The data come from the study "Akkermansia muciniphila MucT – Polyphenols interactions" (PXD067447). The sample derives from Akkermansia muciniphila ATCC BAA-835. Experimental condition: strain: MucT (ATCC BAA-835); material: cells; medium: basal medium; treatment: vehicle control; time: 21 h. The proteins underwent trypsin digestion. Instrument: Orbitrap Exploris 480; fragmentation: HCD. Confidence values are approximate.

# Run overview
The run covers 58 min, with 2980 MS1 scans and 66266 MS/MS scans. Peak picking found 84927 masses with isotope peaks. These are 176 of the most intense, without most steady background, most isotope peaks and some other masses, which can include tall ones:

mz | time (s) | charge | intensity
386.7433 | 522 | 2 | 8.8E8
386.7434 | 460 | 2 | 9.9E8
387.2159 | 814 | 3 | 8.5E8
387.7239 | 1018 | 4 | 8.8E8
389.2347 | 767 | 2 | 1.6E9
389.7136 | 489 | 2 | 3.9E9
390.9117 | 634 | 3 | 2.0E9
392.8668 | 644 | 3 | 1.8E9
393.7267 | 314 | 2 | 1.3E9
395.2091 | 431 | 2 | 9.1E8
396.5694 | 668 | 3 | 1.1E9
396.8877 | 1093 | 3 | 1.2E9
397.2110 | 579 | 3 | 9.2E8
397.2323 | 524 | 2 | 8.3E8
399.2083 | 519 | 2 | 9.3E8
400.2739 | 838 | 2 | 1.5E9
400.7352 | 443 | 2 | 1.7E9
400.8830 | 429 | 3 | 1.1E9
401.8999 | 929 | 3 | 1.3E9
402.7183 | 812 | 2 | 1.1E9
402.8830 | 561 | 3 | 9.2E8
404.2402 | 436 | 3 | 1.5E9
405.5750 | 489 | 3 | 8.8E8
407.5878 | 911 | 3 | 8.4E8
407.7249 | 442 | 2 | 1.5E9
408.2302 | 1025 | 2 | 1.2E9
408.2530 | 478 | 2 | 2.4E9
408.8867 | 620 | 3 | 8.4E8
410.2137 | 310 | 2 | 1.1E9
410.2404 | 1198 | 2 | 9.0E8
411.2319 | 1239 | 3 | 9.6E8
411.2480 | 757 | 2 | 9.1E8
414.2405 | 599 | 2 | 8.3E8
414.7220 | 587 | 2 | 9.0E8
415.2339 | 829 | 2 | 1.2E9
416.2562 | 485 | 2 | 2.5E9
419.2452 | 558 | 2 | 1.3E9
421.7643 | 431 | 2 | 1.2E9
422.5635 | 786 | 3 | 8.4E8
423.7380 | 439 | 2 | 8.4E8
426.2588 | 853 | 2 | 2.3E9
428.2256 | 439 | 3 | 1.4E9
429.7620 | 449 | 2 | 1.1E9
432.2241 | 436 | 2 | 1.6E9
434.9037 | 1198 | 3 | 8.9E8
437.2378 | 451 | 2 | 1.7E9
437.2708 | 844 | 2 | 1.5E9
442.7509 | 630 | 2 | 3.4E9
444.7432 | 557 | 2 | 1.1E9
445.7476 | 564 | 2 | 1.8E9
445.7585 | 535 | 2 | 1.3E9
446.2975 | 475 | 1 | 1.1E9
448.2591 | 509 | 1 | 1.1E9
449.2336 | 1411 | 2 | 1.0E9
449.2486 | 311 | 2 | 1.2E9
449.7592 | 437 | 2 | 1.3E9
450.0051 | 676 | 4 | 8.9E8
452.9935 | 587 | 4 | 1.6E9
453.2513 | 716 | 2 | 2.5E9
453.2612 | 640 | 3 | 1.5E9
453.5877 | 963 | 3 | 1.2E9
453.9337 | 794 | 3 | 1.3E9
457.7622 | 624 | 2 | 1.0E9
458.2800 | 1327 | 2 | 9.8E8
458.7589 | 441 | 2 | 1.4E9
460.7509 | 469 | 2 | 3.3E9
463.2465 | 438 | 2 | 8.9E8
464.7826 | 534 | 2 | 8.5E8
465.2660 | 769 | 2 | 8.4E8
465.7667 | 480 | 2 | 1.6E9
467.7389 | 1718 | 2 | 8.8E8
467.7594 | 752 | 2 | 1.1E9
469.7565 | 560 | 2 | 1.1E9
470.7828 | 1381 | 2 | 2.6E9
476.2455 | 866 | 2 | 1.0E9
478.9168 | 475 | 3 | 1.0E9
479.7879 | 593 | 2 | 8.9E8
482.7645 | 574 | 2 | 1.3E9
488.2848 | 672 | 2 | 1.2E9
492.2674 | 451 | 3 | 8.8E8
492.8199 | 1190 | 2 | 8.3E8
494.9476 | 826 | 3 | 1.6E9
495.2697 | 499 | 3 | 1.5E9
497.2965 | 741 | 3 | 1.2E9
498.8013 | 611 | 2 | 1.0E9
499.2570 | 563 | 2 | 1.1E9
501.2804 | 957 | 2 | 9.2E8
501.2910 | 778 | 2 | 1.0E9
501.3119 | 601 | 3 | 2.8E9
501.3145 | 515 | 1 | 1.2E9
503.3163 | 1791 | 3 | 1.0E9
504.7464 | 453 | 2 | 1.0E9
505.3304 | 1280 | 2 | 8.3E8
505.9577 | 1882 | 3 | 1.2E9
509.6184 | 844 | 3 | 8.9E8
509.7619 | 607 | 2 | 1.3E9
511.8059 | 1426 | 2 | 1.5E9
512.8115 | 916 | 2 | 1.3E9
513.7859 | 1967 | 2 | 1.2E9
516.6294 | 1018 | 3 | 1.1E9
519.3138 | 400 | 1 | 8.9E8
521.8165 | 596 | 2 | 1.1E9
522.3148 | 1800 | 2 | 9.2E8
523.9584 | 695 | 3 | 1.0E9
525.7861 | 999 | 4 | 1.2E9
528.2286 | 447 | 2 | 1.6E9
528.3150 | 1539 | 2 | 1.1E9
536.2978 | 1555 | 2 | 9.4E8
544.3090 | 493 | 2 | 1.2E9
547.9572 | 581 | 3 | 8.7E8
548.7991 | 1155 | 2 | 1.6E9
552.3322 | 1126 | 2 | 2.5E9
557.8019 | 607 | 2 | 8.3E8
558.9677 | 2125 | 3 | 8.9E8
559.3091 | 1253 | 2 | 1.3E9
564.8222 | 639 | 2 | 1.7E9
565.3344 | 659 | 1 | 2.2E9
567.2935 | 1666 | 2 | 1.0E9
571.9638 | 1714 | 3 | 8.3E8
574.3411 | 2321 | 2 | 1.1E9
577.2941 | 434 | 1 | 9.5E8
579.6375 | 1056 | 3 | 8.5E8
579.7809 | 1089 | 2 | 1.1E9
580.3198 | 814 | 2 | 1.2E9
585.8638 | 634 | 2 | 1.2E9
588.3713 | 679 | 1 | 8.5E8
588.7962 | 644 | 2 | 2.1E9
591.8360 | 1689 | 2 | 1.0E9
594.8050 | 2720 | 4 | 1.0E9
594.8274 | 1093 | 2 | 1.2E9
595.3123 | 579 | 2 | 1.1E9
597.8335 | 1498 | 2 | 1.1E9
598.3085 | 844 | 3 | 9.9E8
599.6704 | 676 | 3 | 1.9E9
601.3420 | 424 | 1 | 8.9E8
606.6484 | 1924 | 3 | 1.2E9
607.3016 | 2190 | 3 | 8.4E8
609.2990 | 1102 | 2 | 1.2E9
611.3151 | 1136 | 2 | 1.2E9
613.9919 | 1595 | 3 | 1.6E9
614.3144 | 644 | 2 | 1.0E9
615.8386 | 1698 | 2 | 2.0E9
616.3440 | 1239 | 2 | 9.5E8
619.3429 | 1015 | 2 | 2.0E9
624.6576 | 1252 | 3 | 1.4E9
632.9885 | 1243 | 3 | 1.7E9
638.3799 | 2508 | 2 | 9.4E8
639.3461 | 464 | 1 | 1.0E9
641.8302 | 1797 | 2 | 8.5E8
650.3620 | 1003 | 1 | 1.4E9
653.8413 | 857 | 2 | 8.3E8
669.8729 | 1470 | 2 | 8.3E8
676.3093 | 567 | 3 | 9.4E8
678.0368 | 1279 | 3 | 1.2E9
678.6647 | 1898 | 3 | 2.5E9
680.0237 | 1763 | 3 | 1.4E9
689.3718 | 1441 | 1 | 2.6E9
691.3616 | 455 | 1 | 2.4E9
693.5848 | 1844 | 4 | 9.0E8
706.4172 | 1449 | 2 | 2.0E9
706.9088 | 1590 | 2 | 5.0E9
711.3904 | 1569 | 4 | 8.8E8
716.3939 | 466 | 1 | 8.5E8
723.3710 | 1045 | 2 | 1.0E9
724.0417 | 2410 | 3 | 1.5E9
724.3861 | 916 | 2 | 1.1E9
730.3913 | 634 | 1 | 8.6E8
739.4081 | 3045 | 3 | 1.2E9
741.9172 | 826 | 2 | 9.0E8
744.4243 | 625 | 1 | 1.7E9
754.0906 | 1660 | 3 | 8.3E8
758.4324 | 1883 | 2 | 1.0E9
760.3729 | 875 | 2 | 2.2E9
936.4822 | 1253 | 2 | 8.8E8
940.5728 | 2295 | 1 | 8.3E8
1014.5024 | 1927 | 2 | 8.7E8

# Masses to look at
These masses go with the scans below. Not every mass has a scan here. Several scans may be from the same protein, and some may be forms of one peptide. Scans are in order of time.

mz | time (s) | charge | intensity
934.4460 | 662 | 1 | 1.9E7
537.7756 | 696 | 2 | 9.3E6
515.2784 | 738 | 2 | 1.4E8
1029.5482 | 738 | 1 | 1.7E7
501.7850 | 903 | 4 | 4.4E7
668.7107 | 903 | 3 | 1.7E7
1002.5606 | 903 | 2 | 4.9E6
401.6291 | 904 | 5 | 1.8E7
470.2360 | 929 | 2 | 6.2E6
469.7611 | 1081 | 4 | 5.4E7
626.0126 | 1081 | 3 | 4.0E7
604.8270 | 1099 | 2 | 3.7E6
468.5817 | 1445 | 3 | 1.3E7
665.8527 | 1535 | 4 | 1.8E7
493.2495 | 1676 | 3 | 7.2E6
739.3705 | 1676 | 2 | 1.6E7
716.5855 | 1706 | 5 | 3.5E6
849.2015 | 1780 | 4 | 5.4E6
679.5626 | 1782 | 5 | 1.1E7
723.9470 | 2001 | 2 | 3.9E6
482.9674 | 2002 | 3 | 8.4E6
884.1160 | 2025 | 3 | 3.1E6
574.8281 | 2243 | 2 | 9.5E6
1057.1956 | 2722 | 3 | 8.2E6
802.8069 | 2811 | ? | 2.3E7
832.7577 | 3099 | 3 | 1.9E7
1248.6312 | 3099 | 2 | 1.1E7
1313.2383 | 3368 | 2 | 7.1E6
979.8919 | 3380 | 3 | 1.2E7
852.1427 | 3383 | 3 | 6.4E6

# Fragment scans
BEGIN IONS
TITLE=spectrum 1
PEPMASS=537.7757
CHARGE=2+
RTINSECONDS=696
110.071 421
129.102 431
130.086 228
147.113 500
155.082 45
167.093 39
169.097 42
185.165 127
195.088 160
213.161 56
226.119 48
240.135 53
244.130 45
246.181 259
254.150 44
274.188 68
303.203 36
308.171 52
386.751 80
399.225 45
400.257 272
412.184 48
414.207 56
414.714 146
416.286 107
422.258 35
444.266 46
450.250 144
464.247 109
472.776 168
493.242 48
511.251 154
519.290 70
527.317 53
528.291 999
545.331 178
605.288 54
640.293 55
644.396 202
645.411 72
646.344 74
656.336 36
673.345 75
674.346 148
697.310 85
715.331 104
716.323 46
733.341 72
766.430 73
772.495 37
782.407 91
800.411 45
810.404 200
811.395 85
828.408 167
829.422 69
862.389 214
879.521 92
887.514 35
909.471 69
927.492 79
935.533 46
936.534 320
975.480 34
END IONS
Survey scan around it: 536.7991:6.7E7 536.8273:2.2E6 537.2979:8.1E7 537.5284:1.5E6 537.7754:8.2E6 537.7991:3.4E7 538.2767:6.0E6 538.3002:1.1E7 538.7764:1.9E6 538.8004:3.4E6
Assignment: VLEQTDDVR (confidence 0.90)
From: starch synthase (Amuc_1869, B2UN72)
Interpreted peaks:
mz,ion
862.39,y7
185.17,a2
715.33,y6-H2O
733.34,y6
274.19,y2
213.16,b2
605.29,y5
716.32,y6-NH3
975.48,y8
Likely interfering peptide: EGDKVEGIVK, charge 2, m/z 537.30; its peaks: y1 147.11, y2 246.18, y4 416.29, y5 545.33, y6 644.40, y7 772.50, b8 828.41

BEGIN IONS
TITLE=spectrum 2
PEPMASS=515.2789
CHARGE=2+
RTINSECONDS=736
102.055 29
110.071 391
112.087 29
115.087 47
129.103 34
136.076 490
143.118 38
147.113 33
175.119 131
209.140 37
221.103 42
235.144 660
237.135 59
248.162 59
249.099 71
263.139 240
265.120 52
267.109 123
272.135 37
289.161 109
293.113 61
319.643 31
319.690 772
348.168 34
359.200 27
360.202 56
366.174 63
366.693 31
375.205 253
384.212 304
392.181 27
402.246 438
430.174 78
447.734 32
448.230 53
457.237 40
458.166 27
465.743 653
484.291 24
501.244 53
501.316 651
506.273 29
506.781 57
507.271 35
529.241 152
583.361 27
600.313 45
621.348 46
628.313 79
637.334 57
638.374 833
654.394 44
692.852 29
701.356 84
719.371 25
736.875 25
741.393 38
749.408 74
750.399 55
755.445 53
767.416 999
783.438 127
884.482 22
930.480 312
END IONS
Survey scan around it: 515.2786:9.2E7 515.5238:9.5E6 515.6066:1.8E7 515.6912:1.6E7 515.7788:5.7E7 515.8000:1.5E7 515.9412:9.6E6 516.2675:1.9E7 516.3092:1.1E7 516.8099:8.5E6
Assignment: VYEHVLNR (confidence 0.99)
From: starch synthase (Amuc_1869, B2UN72)
Interpreted peaks:
mz,ion
767.42,y6
638.37,y5
319.69,y5^2+
235.14,a2
465.74,y7^2+
501.32,y4
136.08,imm Y
402.25,y3
110.07,imm H
930.48,y7
384.21,y6^2+
375.21,y6-H2O^2+
263.14,b2
529.24,b4
175.12,y1
267.11,EH internal
289.16,y2
628.31,b5
430.17,YEH internal
749.41,y6-H2O
249.10,EH-H2O internal
293.11,YE internal
237.14,HV internal
501.24,a4
265.12,YE-CO internal
621.35,y5-NH3
600.31,a5
741.39,b6
209.14,HV-CO internal
272.14,y2-NH3
112.09,imm R-NH3
102.06,imm E
506.27,prec-H2O^2+
392.18,b3
484.29,y4-NH3

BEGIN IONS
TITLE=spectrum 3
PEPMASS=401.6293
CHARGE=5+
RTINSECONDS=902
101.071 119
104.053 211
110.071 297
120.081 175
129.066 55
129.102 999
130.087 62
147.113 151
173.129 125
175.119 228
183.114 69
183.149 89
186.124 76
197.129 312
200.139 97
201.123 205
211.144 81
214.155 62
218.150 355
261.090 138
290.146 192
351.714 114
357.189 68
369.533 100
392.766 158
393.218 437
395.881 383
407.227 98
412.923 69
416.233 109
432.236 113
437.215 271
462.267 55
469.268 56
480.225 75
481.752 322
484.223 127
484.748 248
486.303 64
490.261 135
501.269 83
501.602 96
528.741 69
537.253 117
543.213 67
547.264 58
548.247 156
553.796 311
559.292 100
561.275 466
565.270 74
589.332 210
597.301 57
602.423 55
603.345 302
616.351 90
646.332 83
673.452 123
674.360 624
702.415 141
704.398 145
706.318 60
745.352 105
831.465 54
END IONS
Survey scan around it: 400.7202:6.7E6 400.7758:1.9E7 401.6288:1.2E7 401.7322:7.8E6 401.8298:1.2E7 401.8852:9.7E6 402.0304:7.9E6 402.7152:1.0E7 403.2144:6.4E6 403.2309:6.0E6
Assignment: KATGKPLVVHLHASQFDR (confidence 0.90)
From: starch synthase (Amuc_1869, B2UN72)
Interpreted peaks:
mz,ion
110.07,imm H
437.22,y3
175.12,y1
290.15,y2
120.08,imm F
548.25,y4-NH3
101.07,imm Q
200.14,b2
646.33,y11-NH3^2+
565.27,y4
183.11,b2-NH3
486.30,b5
706.32,y6-NH3
547.26,y4-H2O

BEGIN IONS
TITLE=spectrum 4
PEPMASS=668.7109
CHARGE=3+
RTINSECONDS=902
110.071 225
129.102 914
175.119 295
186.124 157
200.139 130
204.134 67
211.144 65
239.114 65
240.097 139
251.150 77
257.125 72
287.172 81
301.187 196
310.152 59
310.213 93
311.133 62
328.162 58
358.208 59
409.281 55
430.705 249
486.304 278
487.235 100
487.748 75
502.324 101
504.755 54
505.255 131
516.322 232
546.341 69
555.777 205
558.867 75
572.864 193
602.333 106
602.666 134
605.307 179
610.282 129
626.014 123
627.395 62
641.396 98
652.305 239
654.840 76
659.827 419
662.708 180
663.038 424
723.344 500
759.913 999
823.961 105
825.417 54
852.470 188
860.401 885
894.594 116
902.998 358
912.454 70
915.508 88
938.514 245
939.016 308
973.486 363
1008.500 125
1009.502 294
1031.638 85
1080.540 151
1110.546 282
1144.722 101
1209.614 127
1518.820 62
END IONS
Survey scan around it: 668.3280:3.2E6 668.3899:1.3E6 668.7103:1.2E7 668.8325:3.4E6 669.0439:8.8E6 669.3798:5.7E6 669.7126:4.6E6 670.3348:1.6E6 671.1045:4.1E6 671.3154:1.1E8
The same neutral mass as scan 3, in a different charge state and at about the same time. The peaks in common include that scan's b2, b5 and y1.
Assignment: KATGKPLVVHLHASQFDR (confidence 0.99)
From: starch synthase (Amuc_1869, B2UN72)
Interpreted peaks:
mz,ion
759.91,y13^2+
860.40,y7
723.34,y6
663.04,prec-NH3^3+
973.49,y8
903.00,y16^2+
939.02,y17^2+ M+1
175.12,y1
1110.55,y9
486.30,b5
430.71,y7^2+
938.51,y17^2+
652.31,y5
516.32,b10^2+
110.07,imm H
555.78,y9^2+
301.19,b3
572.86,b11^2+
852.47,y15^2+
662.71,prec-H2O^3+
605.31,y10^2+
186.12,GK internal
602.67,y16^3+ M+1
200.14,b2
1209.61,y10
626.01,y17^3+
602.33,y16^3+
823.96,y14^2+
1144.72,b11
641.40,b12^2+
310.21,PLV internal
915.51,b17^2+
1031.64,b10
287.17,TGK internal
251.15,HL internal
654.84,y11^2+
546.34,PLVVH internal
211.14,PL internal
1518.82,y13
358.21,b4
409.28,PLVV internal

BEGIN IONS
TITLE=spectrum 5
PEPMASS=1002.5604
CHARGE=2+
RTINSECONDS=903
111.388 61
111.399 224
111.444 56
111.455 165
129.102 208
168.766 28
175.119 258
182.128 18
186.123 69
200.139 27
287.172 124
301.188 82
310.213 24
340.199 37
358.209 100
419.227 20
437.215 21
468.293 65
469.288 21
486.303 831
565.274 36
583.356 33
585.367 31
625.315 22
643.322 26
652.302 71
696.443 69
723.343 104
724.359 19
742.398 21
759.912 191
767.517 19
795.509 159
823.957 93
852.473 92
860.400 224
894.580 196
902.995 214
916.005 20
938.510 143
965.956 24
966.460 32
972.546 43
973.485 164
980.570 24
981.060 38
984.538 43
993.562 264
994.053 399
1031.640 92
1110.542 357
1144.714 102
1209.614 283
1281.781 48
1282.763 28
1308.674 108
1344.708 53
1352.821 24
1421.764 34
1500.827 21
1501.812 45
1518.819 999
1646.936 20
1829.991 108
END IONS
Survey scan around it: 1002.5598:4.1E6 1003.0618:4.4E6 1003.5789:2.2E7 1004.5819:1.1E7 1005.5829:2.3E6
The same neutral mass as scan 3, at another charge and at about the same time. The peaks in common include that scan's b2, b5, y1, y3 and y4.
Assignment: KATGKPLVVHLHASQFDR (confidence 0.99)
From: starch synthase (Amuc_1869, B2UN72)
Interpreted peaks:
mz,ion
1518.82,y13
486.30,b5
994.05,prec-NH3^2+
1110.54,y9
1209.61,y10
993.56,prec-H2O^2+
175.12,y1
860.40,y7
903.00,y16^2+
894.58,b9
759.91,y13^2+
973.49,y8
795.51,b8
938.51,y17^2+
287.17,TGK internal
1308.67,y11
1829.99,b17
723.34,y6
1144.71,b11
358.21,b4
823.96,y14^2+
852.47,y15^2+
1031.64,b10
301.19,b3
652.30,y5
696.44,b7
186.12,GK internal
468.29,b5-H2O
1281.78,b12
340.20,b4-H2O
565.27,y4
1421.76,y12
583.36,b6
200.14,b2
1352.82,b13
310.21,PLV internal
437.22,y3
767.52,a8
182.13,b2-H2O

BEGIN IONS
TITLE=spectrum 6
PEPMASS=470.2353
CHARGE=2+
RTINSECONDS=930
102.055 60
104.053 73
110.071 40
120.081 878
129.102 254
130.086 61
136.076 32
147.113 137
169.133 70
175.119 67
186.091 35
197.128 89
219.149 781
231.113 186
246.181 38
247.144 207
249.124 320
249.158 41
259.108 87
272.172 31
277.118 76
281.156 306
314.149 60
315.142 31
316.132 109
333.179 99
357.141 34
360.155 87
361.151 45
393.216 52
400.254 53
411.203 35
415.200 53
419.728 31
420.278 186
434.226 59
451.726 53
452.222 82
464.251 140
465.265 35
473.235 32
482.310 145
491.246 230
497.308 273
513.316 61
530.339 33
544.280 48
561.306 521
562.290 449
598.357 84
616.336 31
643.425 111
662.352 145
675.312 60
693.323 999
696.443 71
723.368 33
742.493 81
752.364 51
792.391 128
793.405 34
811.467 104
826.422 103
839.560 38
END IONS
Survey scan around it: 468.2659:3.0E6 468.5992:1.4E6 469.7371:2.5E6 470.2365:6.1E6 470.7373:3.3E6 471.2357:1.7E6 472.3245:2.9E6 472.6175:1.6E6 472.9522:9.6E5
Assignment: FVMAGTGEK (confidence 0.99)
From: starch synthase (Amuc_1869, B2UN72)
Interpreted peaks:
mz,ion
693.32,y7
120.08,imm F
219.15,a2
129.10,y1-H2O
491.25,y5
247.14,b2
147.11,y1
792.39,y8
333.18,y3
104.05,imm M
130.09,y1-NH3
102.06,imm E
675.31,y7-H2O
434.23,y4
361.15,MAGT internal
473.24,y5-H2O

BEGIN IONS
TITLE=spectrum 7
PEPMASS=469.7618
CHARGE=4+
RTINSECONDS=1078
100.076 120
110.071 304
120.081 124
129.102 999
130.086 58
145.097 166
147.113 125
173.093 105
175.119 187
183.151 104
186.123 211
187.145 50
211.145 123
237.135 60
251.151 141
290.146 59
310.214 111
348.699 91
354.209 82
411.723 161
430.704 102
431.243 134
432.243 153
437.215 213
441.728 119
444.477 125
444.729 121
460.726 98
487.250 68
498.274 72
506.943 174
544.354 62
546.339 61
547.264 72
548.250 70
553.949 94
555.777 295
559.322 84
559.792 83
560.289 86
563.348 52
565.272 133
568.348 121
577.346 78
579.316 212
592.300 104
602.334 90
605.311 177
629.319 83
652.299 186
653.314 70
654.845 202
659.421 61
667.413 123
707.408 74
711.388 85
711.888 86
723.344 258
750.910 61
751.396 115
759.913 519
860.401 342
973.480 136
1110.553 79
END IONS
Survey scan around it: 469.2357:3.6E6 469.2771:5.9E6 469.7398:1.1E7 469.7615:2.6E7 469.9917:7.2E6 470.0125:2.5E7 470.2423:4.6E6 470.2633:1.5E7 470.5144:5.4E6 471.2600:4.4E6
Relative to scan 5, this peptide measures about 128.09 Da lighter. Shared peaks include that scan's y1, y3, y4, y6, y7, y8, y9 and y13^2+. Shifted by that mass: that scan's b7 to 568.35 (b6 here), b8 to 667.41 (b7 here).
Assignment: ATGKPLVVHLHASQFDR (confidence 0.99)
From: starch synthase (Amuc_1869, B2UN72)
Interpreted peaks:
mz,ion
759.91,y13^2+
860.40,y7
110.07,imm H
555.78,y9^2+
723.34,y6
437.22,y3
186.12,GK internal
654.85,y11^2+
175.12,y1
605.31,y10^2+
506.94,y13^3+
145.10,a2
251.15,HL internal
973.48,y8
565.27,y4
120.08,imm F
667.41,b7
211.15,PL internal
568.35,b6
751.40,y13-NH3^2+
310.21,PLV internal
173.09,b2
183.15,PL-CO internal
430.70,y7^2+
602.33,y16^3+
711.89,y12^2+ M+1
711.39,y12^2+
1110.55,y9
577.35,b11^2+
547.26,y4-H2O
548.25,y4-NH3
487.25,y8^2+
750.91,y13-H2O^2+
546.34,PLVVH internal
659.42,PLVVHL internal
237.14,VH internal
290.15,y2

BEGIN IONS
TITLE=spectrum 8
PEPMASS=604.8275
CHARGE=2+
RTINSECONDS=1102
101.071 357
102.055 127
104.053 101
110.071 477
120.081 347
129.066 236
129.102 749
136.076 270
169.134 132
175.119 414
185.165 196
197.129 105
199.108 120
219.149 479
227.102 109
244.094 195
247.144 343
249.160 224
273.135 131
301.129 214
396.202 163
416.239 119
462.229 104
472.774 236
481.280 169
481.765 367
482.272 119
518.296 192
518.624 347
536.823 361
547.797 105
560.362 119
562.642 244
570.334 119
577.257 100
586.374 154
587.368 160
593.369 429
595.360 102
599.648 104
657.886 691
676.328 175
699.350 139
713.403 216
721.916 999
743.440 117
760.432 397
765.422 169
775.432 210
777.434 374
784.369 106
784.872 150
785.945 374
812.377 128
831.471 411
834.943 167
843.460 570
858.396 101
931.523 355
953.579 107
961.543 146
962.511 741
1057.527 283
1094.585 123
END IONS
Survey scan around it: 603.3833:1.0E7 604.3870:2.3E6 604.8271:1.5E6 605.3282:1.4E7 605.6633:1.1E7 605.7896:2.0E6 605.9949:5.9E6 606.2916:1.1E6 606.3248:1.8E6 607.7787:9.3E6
Relative to scan 6, this peptide measures about 269.18 Da heavier. Recurring here: that scan's b2. Moved by the same mass: scan 6's y5 to 760.43 (y7 here), y7 to 962.51 (y9 here).
Assignment: FVMAGTGEKLR (confidence 0.90)
From: starch synthase (Amuc_1869, B2UN72)
Interpreted peaks:
mz,ion
962.51,y9
219.15,a2
175.12,y1
831.47,y8
760.43,y7
481.77,y9^2+
120.08,imm F
247.14,b2
102.06,imm E
416.24,y8^2+
104.05,imm M
Likely interfering peptide: HYLPDKPGNIVDTEGR, charge 3, m/z 604.31; its peaks: b2 301.13, y4 462.23, y5 577.26, y6 676.33, y10 1057.53

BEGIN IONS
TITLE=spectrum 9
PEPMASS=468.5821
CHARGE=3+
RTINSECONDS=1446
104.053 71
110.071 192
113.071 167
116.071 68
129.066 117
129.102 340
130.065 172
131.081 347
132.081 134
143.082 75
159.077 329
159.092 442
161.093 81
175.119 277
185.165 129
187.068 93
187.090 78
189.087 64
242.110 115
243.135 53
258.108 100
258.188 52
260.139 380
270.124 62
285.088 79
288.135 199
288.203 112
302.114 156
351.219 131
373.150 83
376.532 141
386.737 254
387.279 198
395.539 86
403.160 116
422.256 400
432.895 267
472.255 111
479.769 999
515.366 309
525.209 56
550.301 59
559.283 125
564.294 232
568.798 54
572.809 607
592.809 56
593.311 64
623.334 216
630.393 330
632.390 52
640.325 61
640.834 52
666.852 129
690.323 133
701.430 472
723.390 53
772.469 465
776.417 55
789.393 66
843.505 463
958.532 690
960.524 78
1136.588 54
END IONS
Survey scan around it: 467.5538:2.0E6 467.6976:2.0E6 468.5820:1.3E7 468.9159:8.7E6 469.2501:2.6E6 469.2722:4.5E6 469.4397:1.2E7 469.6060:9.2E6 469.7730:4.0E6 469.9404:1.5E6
Assignment: ASTWDAAADKVIR (confidence 0.99)
From: starch synthase (Amuc_1869, B2UN72)
Interpreted peaks:
mz,ion
479.77,y9^2+
958.53,y9
572.81,y10^2+
701.43,y6
772.47,y7
843.51,y8
159.09,imm W
422.26,y8^2+
260.14,TW-CO internal
131.08,a2
630.39,y5
159.08,b2
515.37,y4
175.12,y1
386.74,y7^2+
564.29,y10-NH3^2+
623.33,y11^2+
288.14,TW internal
302.11,WD internal
351.22,y6^2+
666.85,y12^2+
403.16,TWD internal
242.11,b3-H2O
288.20,y2
258.11,DAA internal
373.15,WDA internal
161.09,ST-CO internal
143.08,AA internal
189.09,ST internal
270.12,TW-H2O internal
258.19,y4^2+

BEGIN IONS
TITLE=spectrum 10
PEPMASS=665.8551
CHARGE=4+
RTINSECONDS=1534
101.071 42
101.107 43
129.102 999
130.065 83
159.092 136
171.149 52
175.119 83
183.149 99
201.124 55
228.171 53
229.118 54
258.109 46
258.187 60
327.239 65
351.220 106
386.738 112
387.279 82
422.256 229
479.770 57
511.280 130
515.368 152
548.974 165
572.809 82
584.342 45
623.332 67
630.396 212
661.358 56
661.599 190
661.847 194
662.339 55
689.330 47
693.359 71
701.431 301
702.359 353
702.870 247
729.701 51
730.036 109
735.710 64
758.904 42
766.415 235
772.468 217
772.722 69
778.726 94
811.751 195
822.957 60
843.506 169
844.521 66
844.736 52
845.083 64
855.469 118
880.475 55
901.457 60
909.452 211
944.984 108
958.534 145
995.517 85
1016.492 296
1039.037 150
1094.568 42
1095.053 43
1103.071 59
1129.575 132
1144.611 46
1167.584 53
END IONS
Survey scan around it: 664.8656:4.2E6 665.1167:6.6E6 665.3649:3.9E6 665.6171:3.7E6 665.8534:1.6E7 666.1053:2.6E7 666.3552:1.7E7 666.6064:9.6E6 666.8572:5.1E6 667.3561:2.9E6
Against scan 9, the neutral mass is about 1256.67 Da heavier. The peaks in common include that scan's y7, y7^2+, y8, y8^2+, y9, y9^2+, y10^2+ and y11^2+.
Assignment: KVVEQSTEDIKASTWDAAADKVIR (confidence 0.99)
From: starch synthase (Amuc_1869, B2UN72)
Interpreted peaks:
mz,ion
701.43,y6
1016.49,b9
766.42,y14^2+
422.26,y8^2+
772.47,y7
630.40,y5
909.45,b16^2+
811.75,y22^3+
661.85,prec-NH3^4+ M+1
661.60,prec-NH3^4+
843.51,y8
548.97,y15^3+
515.37,y4
1039.04,y19^2+
958.53,y9
159.09,imm W
1129.58,b10
511.28,y14^3+
386.74,y7^2+
351.22,y6^2+
778.73,y21^3+
995.52,y18^2+
175.12,y1
572.81,y10^2+
693.36,y13-H2O^2+
623.33,y11^2+
327.24,b3
735.71,y20^3+
822.96,y15^2+
901.46,b8
258.19,y4^2+
1103.07,y20^2+
479.77,y9^2+
661.36,prec-H2O^4+
201.12,VE-CO internal
880.48,y16^2+
229.12,VE internal
228.17,b2
1167.58,y21^2+
258.11,EQ internal
1144.61,y10
584.34,b5
101.11,a1
101.07,imm Q
758.90,b14^2+

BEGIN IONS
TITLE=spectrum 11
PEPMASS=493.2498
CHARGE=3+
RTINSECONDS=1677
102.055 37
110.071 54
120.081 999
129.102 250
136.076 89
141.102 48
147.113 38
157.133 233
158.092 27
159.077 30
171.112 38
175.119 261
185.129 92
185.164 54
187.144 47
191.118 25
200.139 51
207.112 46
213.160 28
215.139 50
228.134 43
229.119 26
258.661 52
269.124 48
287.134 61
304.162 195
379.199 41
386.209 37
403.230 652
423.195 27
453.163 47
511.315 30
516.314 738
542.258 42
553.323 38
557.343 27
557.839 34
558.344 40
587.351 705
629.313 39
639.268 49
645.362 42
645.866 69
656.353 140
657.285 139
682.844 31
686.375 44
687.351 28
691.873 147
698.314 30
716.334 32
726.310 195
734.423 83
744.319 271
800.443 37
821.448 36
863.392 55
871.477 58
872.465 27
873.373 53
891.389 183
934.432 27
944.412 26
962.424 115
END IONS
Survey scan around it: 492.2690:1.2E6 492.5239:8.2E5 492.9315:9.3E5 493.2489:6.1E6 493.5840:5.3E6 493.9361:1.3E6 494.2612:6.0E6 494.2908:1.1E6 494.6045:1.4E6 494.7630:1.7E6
Assignment: KYSYDSFALVER (confidence 0.99)
From: starch synthase (Amuc_1869, B2UN72)
Interpreted peaks:
mz,ion
120.08,imm F
516.31,y4
587.35,y5
403.23,y3
744.32,b6
175.12,y1
157.13,AL-CO internal
726.31,b6-H2O
304.16,y2
891.39,b7
657.29,b5
962.42,b8
185.13,AL internal
136.08,imm Y
734.42,y6
287.13,y2-NH3
863.39,a7
185.16,LV-CO internal
873.37,b7-H2O
258.66,y4^2+
453.16,SYDS internal
542.26,b4
379.20,b3
386.21,y3-NH3
102.06,imm E
821.45,y7
213.16,LV internal
158.09,y1-NH3
934.43,a8
229.12,VE internal
944.41,b8-H2O

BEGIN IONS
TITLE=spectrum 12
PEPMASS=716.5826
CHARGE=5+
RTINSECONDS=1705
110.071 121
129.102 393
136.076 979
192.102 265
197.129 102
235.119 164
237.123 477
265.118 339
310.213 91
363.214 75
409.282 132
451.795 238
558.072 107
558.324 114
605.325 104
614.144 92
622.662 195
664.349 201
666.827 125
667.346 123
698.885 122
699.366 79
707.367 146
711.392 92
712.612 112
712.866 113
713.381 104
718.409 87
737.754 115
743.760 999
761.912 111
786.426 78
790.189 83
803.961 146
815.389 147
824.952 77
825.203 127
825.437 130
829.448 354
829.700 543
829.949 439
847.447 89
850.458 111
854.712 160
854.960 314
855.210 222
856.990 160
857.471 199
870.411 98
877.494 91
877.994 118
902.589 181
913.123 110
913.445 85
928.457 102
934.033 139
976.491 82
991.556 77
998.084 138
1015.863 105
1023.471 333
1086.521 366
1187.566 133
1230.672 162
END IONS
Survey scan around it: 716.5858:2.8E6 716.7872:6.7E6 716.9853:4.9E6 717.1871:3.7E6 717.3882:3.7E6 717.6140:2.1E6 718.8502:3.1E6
Assignment: YTGTIASGHYAIDPHKIFPIHNGADPVKVFKGK (confidence 0.90)
From: starch synthase (Amuc_1869, B2UN72)
Interpreted peaks:
mz,ion
743.76,y20^3+
136.08,imm Y
237.12,a2
129.10,y1-H2O
265.12,b2
451.80,y8^2+
902.59,y8
803.96,y15^2+
934.03,y17^2+
998.08,y18^2+
666.83,b13-H2O^2+
698.89,y13^2+
110.07,imm H
877.99,y16^2+ M+1
870.41,b9-H2O
877.49,y16^2+
363.21,PHK internal
Likely interfering peptide: EYYEELTETVR, charge 2, m/z 716.34; its peaks: y5 605.33, y6 718.41, y7 847.45, y8 976.49

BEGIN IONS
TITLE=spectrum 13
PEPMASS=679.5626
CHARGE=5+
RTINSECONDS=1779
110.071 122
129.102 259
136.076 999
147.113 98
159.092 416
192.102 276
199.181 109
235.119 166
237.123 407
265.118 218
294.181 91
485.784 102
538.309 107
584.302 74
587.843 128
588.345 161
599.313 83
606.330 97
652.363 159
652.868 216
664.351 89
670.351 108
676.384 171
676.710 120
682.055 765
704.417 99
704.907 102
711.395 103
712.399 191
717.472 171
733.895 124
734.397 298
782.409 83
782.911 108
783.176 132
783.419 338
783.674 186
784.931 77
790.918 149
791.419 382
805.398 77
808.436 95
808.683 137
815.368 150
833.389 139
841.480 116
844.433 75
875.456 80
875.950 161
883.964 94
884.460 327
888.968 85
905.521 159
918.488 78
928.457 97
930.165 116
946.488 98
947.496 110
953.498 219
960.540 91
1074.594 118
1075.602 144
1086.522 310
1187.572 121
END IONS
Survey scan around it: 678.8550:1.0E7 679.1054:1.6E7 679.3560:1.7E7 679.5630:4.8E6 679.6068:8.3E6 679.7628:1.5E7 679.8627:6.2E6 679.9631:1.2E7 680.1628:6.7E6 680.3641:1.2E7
Against scan 12, this peptide measures about 185.10 Da lighter. The peaks in common include scan 12's b2. Moved by the same mass, divided by the ion's charge: that scan's y8 to 717.47 (y6 here), y13^2+ to 606.33 (y11^2+ here), y15^2+ to 711.40 (y13^2+ here), y16^2+ to 784.93 (y14^2+ here), y17^2+ to 841.48 (y15^2+ here).
Assignment: YTGTIASGHYAIDPHKIFPIHNGADPVKVFK (confidence 0.90)
From: starch synthase (Amuc_1869, B2UN72)
Interpreted peaks:
mz,ion
136.08,imm Y
682.06,y18^3+
237.12,a2
129.10,y1-H2O
953.50,y26^3+
265.12,b2
717.47,y6
905.52,y16^2+
1075.60,y10 M+1
110.07,imm H
1074.59,y10
841.48,y15^2+
711.40,y13^2+
147.11,y1
606.33,y11^2+
294.18,y2
960.54,y9
784.93,y14^2+

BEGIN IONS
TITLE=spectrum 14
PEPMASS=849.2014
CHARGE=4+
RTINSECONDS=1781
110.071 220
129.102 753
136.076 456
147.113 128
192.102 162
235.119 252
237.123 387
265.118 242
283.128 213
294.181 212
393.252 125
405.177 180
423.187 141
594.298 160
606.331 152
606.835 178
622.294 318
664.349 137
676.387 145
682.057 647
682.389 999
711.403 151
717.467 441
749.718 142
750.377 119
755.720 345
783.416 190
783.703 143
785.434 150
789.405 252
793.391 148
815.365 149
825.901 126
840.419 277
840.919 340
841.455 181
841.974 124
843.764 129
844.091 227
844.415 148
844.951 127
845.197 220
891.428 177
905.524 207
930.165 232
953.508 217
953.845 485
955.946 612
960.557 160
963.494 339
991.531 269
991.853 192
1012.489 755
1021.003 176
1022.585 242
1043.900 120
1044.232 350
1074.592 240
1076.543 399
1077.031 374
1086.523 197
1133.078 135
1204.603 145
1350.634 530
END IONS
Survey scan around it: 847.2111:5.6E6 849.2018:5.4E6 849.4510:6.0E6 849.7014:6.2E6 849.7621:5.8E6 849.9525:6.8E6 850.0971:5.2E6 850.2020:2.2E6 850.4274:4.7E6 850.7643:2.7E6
The same neutral mass as scan 13, at another charge and at about the same time. Recurring here: scan 13's y6, y9, y10, y11^2+, y13^2+, y16^2+, y18^3+ and y26^3+.
Assignment: YTGTIASGHYAIDPHKIFPIHNGADPVKVFK (confidence 0.90)
From: starch synthase (Amuc_1869, B2UN72)
Interpreted peaks:
mz,ion
682.39,y18^3+ M+1
129.10,y1-H2O
682.06,y18^3+
1350.63,b13
953.85,y26^3+ M+1
136.08,imm Y
717.47,y6
237.12,a2
1044.23,y29^3+ M+1
265.12,b2
1022.59,y18^2+
1074.59,y10
110.07,imm H
845.20,prec-NH3^4+ M+1
953.51,y26^3+
294.18,y2
905.52,y16^2+
405.18,b4-H2O
606.84,y11^2+ M+1
960.56,y9
606.33,y11^2+
711.40,y13^2+
423.19,b4
147.11,y1
844.95,prec-NH3^4+
393.25,y3
1043.90,y29^3+

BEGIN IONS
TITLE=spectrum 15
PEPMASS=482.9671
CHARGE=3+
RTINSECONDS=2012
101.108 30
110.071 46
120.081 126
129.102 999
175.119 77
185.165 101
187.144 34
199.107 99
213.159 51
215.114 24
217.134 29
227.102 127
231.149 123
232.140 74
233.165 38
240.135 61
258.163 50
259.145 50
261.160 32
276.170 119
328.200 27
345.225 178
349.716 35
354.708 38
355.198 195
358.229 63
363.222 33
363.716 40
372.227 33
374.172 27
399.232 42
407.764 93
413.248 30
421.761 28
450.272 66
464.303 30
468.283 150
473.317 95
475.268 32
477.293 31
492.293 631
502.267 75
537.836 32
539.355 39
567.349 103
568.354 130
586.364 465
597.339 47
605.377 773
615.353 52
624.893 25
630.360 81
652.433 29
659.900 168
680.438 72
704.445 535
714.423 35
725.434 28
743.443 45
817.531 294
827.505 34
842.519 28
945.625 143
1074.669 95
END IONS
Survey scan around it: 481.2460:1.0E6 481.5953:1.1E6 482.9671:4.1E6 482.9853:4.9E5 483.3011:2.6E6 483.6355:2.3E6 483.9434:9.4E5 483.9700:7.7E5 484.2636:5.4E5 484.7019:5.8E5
Assignment: KFPEKLVLFLGR (confidence 0.99)
From: starch synthase (Amuc_1869, B2UN72)
Interpreted peaks:
mz,ion
605.38,y5
492.29,y4
704.45,y6
586.36,y10^2+
817.53,y7
355.20,PEK internal
345.23,y3
659.90,y11^2+
468.28,PEKL internal
945.63,y8
227.10,PE internal
120.08,imm F
276.17,b2
567.35,PEKLV internal
185.17,LV-CO internal
199.11,PE-CO internal
1074.67,y9
473.32,y8^2+
630.36,b5
175.12,y1
502.27,b4
232.14,y2
680.44,PEKLVL internal
213.16,LV internal
259.15,b2-NH3
258.16,b2-H2O
743.44,b6
363.72,b6-NH3^2+
233.17,LF-CO internal
372.23,b6^2+
363.22,b6-H2O^2+
537.84,y9^2+
261.16,LF internal
475.27,y4-NH3
477.29,prec-NH3^3+
101.11,a1
413.25,b7-NH3^2+
725.43,b6-H2O
842.52,b7
421.76,b7^2+
374.17,FPE internal
328.20,y3-NH3
215.11,y2-NH3

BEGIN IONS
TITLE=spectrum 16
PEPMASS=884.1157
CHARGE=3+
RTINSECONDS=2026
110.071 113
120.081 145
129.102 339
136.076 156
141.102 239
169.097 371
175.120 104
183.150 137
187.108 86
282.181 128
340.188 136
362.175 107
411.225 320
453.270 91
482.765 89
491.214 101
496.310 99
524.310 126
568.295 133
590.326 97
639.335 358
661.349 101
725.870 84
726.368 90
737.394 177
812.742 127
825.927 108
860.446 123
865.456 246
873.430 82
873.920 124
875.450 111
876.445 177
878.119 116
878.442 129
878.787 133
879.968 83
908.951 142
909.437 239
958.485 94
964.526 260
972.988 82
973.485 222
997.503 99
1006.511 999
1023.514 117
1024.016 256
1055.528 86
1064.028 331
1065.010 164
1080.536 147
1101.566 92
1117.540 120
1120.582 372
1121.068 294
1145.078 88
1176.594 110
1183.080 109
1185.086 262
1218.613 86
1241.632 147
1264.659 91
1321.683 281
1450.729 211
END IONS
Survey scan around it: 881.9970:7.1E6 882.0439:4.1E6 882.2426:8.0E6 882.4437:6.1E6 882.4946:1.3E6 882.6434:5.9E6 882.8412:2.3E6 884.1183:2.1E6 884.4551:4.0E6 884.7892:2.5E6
Assignment: APIELDPYTTVEGGSGVVQFTKEGR (confidence 0.99)
From: starch synthase (Amuc_1869, B2UN72)
Interpreted peaks:
mz,ion
1006.51,y19^2+
169.10,b2
639.34,b6
1064.03,y20^2+
411.23,b4
1321.68,y13
1185.09,y22^2+
964.53,y8
865.46,y7
141.10,a2
1450.73,y14
737.39,y6
876.45,y17^2+
136.08,imm Y
1241.63,y23^2+
120.08,imm F
340.19,PIE internal
568.30,PIELD internal
878.44,prec-NH3^3+
282.18,b3
524.31,b5
878.12,prec-H2O^3+
825.93,y16^2+
362.18,PYT internal
175.12,y1
661.35,y13^2+
496.31,a5
997.50,y19-H2O^2+
590.33,y5
453.27,PIEL internal
1264.66,y12
726.37,y14^2+ M+1
482.77,y8^2+
725.87,y14^2+

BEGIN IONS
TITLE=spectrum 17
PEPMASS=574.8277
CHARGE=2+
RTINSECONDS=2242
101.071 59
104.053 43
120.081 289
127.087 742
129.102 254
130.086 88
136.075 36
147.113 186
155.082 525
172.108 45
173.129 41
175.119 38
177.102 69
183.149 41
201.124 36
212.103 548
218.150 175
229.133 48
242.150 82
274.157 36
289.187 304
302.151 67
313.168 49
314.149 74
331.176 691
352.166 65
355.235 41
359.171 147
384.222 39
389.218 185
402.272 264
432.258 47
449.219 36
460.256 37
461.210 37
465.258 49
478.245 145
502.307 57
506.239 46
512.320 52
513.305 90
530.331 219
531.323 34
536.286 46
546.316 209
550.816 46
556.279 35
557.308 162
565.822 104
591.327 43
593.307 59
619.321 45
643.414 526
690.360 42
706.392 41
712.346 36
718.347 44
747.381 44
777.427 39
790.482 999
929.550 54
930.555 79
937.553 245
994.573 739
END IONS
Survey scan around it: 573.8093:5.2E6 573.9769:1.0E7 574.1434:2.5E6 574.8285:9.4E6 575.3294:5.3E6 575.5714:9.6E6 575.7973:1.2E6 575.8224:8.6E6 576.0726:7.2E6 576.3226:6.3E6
Assignment: GPGFFLQIAAK (confidence 0.99)
From: starch synthase (Amuc_1869, B2UN72)
Interpreted peaks:
mz,ion
790.48,y7
127.09,a2
994.57,y9
331.18,a4
212.10,b3
643.41,y6
155.08,b2
289.19,y3
120.08,imm F
402.27,y4
129.10,y1-H2O
937.55,y8
530.33,y5
546.32,y10^2+
147.11,y1
389.22,FLQ internal
218.15,y2
359.17,b4
478.25,a5
565.82,prec-H2O^2+
513.31,y5-NH3
130.09,y1-NH3
242.15,LQ internal
302.15,PGF internal
352.17,GFF internal
101.07,imm Q
536.29,FFLQ internal
506.24,b5
619.32,b6
747.38,b7
591.33,a6
690.36,PGFFLQ internal
355.24,LQI internal
384.22,QIAA internal
449.22,PGFF internal
201.12,y2-NH3

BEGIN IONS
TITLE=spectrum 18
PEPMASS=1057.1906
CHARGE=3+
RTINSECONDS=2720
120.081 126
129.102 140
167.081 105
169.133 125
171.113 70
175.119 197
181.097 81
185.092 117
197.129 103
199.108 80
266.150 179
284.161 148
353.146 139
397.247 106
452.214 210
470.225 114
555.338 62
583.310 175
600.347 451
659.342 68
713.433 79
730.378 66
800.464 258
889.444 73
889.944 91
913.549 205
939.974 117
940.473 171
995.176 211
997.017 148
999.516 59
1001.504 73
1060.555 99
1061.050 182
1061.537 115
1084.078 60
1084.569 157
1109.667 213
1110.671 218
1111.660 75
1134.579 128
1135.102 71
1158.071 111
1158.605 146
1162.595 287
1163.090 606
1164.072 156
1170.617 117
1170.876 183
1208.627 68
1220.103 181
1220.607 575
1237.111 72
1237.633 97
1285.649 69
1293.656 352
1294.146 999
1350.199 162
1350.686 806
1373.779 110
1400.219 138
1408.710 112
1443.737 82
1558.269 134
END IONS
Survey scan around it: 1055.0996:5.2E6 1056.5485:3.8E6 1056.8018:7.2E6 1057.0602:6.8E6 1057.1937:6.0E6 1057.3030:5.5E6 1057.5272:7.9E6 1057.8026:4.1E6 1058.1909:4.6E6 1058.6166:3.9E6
Assignment: ADPSVLFDGFQLTGLNN(+0.98)VSYREVEQVDR (confidence 0.35); ADPSVLFDGFQLTGLN(+0.98)NVSYREVEQVDR (confidence 0.30); ADPSVLFDGFQLTGLNNVSYREVEQ(+0.98)VDR (confidence 0.20)
Too few site-determining ions to place the modification firmly.
From: starch synthase (Amuc_1869, B2UN72), if the peptide is right
Interpreted peaks (best match):
mz,ion
1294.15,y22^2+
1350.69,y23^2+
1163.09,y20^2+
1220.61,y21^2+
995.18,y26^3+
452.21,b5-H2O
175.12,y1
1061.05,y18^2+
583.31,b6
940.47,y16^2+
997.02,y17^2+
353.15,b4-H2O
1400.22,y24^2+
1134.58,y19^2+
120.08,imm F
470.23,b5
397.25,PSVL internal
889.94,y15^2+
1443.74,y25^2+
171.11,GL internal
730.38,b7

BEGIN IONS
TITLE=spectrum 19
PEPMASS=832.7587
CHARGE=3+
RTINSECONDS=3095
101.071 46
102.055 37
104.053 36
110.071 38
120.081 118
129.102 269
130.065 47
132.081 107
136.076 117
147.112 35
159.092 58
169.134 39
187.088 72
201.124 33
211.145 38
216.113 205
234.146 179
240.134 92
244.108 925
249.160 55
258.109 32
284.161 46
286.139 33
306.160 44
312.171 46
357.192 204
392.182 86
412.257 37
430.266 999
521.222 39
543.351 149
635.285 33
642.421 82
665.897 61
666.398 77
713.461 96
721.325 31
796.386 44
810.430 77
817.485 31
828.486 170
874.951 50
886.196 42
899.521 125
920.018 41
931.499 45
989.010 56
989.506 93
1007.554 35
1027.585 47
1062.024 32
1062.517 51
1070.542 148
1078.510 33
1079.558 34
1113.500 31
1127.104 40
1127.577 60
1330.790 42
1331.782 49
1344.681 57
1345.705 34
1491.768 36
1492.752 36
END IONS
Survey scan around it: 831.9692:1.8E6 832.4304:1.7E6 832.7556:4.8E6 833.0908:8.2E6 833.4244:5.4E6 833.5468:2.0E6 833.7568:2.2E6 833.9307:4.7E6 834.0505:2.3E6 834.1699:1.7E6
Assignment: GWIYDIEKFGMEQADAVIPVSK (confidence 0.99)
From: starch synthase (Amuc_1869, B2UN72)
Interpreted peaks:
mz,ion
430.27,y4
244.11,b2
129.10,y1-H2O
216.11,a2
357.19,b3
234.15,y2
828.49,y8
543.35,y5
1070.54,y19^2+
899.52,y9
120.08,imm F
136.08,imm Y
713.46,y7
989.51,y18^2+ M+1
392.18,IYD internal
642.42,y6
810.43,y15^2+
159.09,imm W
1344.68,y13
989.01,y18^2+
1062.52,y19-NH3^2+ M+1
874.95,y16^2+
1027.59,y10
101.07,imm Q
284.16,PVS internal
931.50,y17^2+
211.15,IP internal
412.26,y4-H2O
102.06,imm E
1491.77,y14
104.05,imm M
147.11,y1
286.14,DAV internal
635.29,b5
258.11,EQ internal
1062.02,y19-NH3^2+

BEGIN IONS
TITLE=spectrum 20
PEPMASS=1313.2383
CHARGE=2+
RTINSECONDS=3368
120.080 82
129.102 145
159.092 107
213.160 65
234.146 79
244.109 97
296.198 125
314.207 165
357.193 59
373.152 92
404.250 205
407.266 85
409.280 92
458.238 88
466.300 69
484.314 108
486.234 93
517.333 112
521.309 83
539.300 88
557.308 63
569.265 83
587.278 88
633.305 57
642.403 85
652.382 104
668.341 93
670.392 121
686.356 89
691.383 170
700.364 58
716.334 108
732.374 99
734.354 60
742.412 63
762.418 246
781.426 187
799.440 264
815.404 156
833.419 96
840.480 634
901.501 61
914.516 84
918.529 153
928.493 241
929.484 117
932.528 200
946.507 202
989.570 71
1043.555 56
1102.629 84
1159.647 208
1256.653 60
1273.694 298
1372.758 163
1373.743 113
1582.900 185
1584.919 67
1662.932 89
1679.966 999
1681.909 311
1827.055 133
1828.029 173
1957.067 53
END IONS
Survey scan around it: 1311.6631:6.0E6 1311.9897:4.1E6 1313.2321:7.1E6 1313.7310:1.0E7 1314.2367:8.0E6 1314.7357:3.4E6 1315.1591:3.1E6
Assignment: VLTLGWEFPPLVNGGLGIAC(+71.04)LGLSK (confidence 0.90)
From: starch synthase (Amuc_1869, B2UN72)
Interpreted peaks:
mz,ion
1679.97,y17
840.48,y17^2+
1273.69,y13
799.44,b7
762.42,y7
928.49,b8-H2O
1159.65,y12
404.25,y4
946.51,b8
932.53,y9
781.43,b7-H2O
1582.90,y16
691.38,y6
314.21,b3
1372.76,y14
129.10,y1-H2O
296.20,b3-H2O
670.39,b6
517.33,y5
484.31,b5
159.09,imm W
652.38,b6-H2O
244.11,GW internal
486.23,LGWE internal
409.28,b4-H2O
373.15,GWE internal
1662.93,y17-NH3
458.24,TLGW internal
407.27,PPLV internal
914.52,y9-H2O
1102.63,y11
521.31,PPLVN internal
120.08,imm F
234.15,y2
466.30,b5-H2O
213.16,b2
1256.65,y13-NH3
357.19,LGW internal
1043.56,b9

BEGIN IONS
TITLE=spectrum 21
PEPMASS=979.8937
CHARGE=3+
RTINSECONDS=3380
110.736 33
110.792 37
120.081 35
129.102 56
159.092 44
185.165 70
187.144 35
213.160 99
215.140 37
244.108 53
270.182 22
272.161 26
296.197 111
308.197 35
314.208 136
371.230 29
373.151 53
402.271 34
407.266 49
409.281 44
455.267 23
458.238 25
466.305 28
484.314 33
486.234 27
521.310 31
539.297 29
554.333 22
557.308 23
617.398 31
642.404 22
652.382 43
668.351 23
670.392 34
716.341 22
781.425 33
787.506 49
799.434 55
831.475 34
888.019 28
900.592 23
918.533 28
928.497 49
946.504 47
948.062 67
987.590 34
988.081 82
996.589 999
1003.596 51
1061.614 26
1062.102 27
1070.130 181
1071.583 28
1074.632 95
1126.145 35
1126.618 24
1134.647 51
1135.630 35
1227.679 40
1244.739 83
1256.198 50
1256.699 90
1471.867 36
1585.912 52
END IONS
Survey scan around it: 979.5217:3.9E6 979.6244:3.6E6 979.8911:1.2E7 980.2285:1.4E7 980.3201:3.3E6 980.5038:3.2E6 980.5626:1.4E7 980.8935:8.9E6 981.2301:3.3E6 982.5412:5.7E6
Relative to scan 20, the neutral mass is about 312.20 Da heavier. Shared peaks include that scan's b2, b3, b5, b6, b7 and b8. Shifted by that mass: that scan's y6 to 1003.60 (y10 here), y7 to 1074.63 (y11 here), y9 to 1244.74 (y13 here), y12 to 1471.87 (y16 here), y13 to 1585.91 (y17 here).
Assignment: VLTLGWEFPPLVNGGLGIACLGLSKALAK (confidence 0.99)
From: starch synthase (Amuc_1869, B2UN72)
Interpreted peaks:
mz,ion
996.59,y21^2+
1070.13,y22^2+
314.21,b3
296.20,b3-H2O
213.16,b2
1074.63,y11
1256.70,y25^2+ M+1
1244.74,y13
988.08,y21-NH3^2+
185.17,a2
948.06,y20^2+
129.10,y1-H2O
799.43,b7
373.15,GWE internal
244.11,GW internal
1585.91,y17
1003.60,y10
1134.65,y23^2+
1256.20,y25^2+
407.27,PPLV internal
928.50,b8-H2O
787.51,y8
946.50,b8
159.09,imm W
409.28,b4-H2O
652.38,b6-H2O
1227.68,y24^2+
215.14,LT internal
1471.87,y16
120.08,imm F
187.14,LT-CO internal
308.20,PPL internal
987.59,y21-H2O^2+
670.39,b6
402.27,y4
484.31,b5
781.43,b7-H2O
521.31,PPLVN internal
617.40,y6
371.23,LGLS internal
466.31,b5-H2O
486.23,LGWE internal
1061.61,y22-NH3^2+
272.16,TLG internal
458.24,TLGW internal
900.59,y9
455.27,FPPL internal

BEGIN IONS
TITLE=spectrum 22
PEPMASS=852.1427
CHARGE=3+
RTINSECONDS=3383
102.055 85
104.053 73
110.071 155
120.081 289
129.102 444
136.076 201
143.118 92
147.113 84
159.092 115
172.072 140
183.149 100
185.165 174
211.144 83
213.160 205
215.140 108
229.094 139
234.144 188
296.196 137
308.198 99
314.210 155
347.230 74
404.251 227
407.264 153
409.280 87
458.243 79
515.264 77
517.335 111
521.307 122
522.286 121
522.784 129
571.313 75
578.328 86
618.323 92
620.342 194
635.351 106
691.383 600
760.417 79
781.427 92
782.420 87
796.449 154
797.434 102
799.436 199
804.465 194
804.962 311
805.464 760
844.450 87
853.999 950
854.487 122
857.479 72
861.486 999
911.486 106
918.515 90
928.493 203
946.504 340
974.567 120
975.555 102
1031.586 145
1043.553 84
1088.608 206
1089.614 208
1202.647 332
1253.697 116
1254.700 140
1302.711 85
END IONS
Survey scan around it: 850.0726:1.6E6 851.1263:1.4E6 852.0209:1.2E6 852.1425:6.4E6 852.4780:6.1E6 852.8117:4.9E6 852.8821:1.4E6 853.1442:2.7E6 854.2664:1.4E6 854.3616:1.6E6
Relative to scan 20, the neutral mass is about 71.06 Da lighter. Recurring here: scan 20's b2, b3, b7, b8, b9, y2, y4 and y5. Shifted by that mass: scan 20's y6 to 620.34, y9 to 861.49, y11 to 1031.59, y12 to 1088.61, y13 to 1202.65.
Assignment: VLTLGWEFPPLVNGGLGIACLGLSK (confidence 0.99)
From: starch synthase (Amuc_1869, B2UN72)
Interpreted peaks:
mz,ion
861.49,y9
691.38,y7
129.10,y1-H2O
946.50,b8
1202.65,y13
804.96,y17^2+
120.08,imm F
404.25,y4
1089.61,y12 M+1
1088.61,y12
213.16,b2
928.49,b8-H2O
799.44,b7
620.34,y6
804.47,y8
234.14,y2
185.17,a2
314.21,b3
796.45,y17-NH3^2+
407.26,PPLV internal
1031.59,y11
1254.70,b11 M+1
172.07,NG internal
229.09,NGG internal
296.20,b3-H2O
521.31,PPLVN internal
974.57,y10
1253.70,b11
159.09,imm W
517.34,y5
215.14,LT internal
183.15,PL-CO internal
308.20,PPL internal
781.43,b7-H2O
918.52,a8
409.28,b4-H2O
844.45,y9-NH3
578.33,PPLVNG internal
102.06,imm E
1043.55,b9
147.11,y1
211.14,PL internal
458.24,TLGW internal
347.23,y3

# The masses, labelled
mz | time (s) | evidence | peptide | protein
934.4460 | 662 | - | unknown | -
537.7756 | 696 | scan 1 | VLEQTDDVR | starch synthase (B2UN72)
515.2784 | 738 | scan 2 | VYEHVLNR | starch synthase (B2UN72)
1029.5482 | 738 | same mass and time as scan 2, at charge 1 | VYEHVLNR | starch synthase (B2UN72)
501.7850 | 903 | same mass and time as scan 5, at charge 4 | KATGKPLVVHLHASQFDR | starch synthase (B2UN72)
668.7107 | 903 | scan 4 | KATGKPLVVHLHASQFDR | starch synthase (B2UN72)
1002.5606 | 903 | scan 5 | KATGKPLVVHLHASQFDR | starch synthase (B2UN72)
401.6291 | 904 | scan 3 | KATGKPLVVHLHASQFDR | starch synthase (B2UN72)
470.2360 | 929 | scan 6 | FVMAGTGEK | starch synthase (B2UN72)
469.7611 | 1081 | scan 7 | ATGKPLVVHLHASQFDR | starch synthase (B2UN72)
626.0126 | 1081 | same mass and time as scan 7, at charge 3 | ATGKPLVVHLHASQFDR | starch synthase (B2UN72)
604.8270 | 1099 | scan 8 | FVMAGTGEKLR | starch synthase (B2UN72)
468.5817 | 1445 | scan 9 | ASTWDAAADKVIR | starch synthase (B2UN72)
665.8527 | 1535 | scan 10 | KVVEQSTEDIKASTWDAAADKVIR | starch synthase (B2UN72)
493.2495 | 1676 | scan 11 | KYSYDSFALVER | starch synthase (B2UN72)
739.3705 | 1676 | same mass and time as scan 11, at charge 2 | KYSYDSFALVER | starch synthase (B2UN72)
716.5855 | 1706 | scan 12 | YTGTIASGHYAIDPHKIFPIHNGADPVKVFKGK | starch synthase (B2UN72)
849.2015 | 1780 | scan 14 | YTGTIASGHYAIDPHKIFPIHNGADPVKVFK | starch synthase (B2UN72)
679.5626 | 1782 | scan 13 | YTGTIASGHYAIDPHKIFPIHNGADPVKVFK | starch synthase (B2UN72)
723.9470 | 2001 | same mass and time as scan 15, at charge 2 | KFPEKLVLFLGR | starch synthase (B2UN72)
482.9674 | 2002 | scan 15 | KFPEKLVLFLGR | starch synthase (B2UN72)
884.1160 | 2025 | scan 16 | APIELDPYTTVEGGSGVVQFTKEGR | starch synthase (B2UN72)
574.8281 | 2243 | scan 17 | GPGFFLQIAAK | starch synthase (B2UN72)
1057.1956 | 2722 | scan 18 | ADPSVLFDGFQLTGLNN(+0.98)VSYREVEQVDR (only a guess) | starch synthase (B2UN72), if the peptide is right
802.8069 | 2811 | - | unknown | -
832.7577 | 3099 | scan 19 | GWIYDIEKFGMEQADAVIPVSK | starch synthase (B2UN72)
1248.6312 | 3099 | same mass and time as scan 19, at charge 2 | GWIYDIEKFGMEQADAVIPVSK | starch synthase (B2UN72)
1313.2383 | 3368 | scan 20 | VLTLGWEFPPLVNGGLGIAC(+71.04)LGLSK | starch synthase (B2UN72)
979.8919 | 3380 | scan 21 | VLTLGWEFPPLVNGGLGIACLGLSKALAK | starch synthase (B2UN72)
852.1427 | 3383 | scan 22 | VLTLGWEFPPLVNGGLGIACLGLSK | starch synthase (B2UN72)

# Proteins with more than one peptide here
- Scans 1, 2, 3, 4, 5, 6, 7, 8, 9, 10, 11, 12, 13, 14, 15, 16, 17, 19, 20, 21 and 22: 17 peptides of starch synthase (Amuc_1869, B2UN72). These scans cover residues 6-34, 73-109, 173-190, 197-251, 253-264, 270-300 and 401-432 of its 432 residues. Scan 18 may belong here too.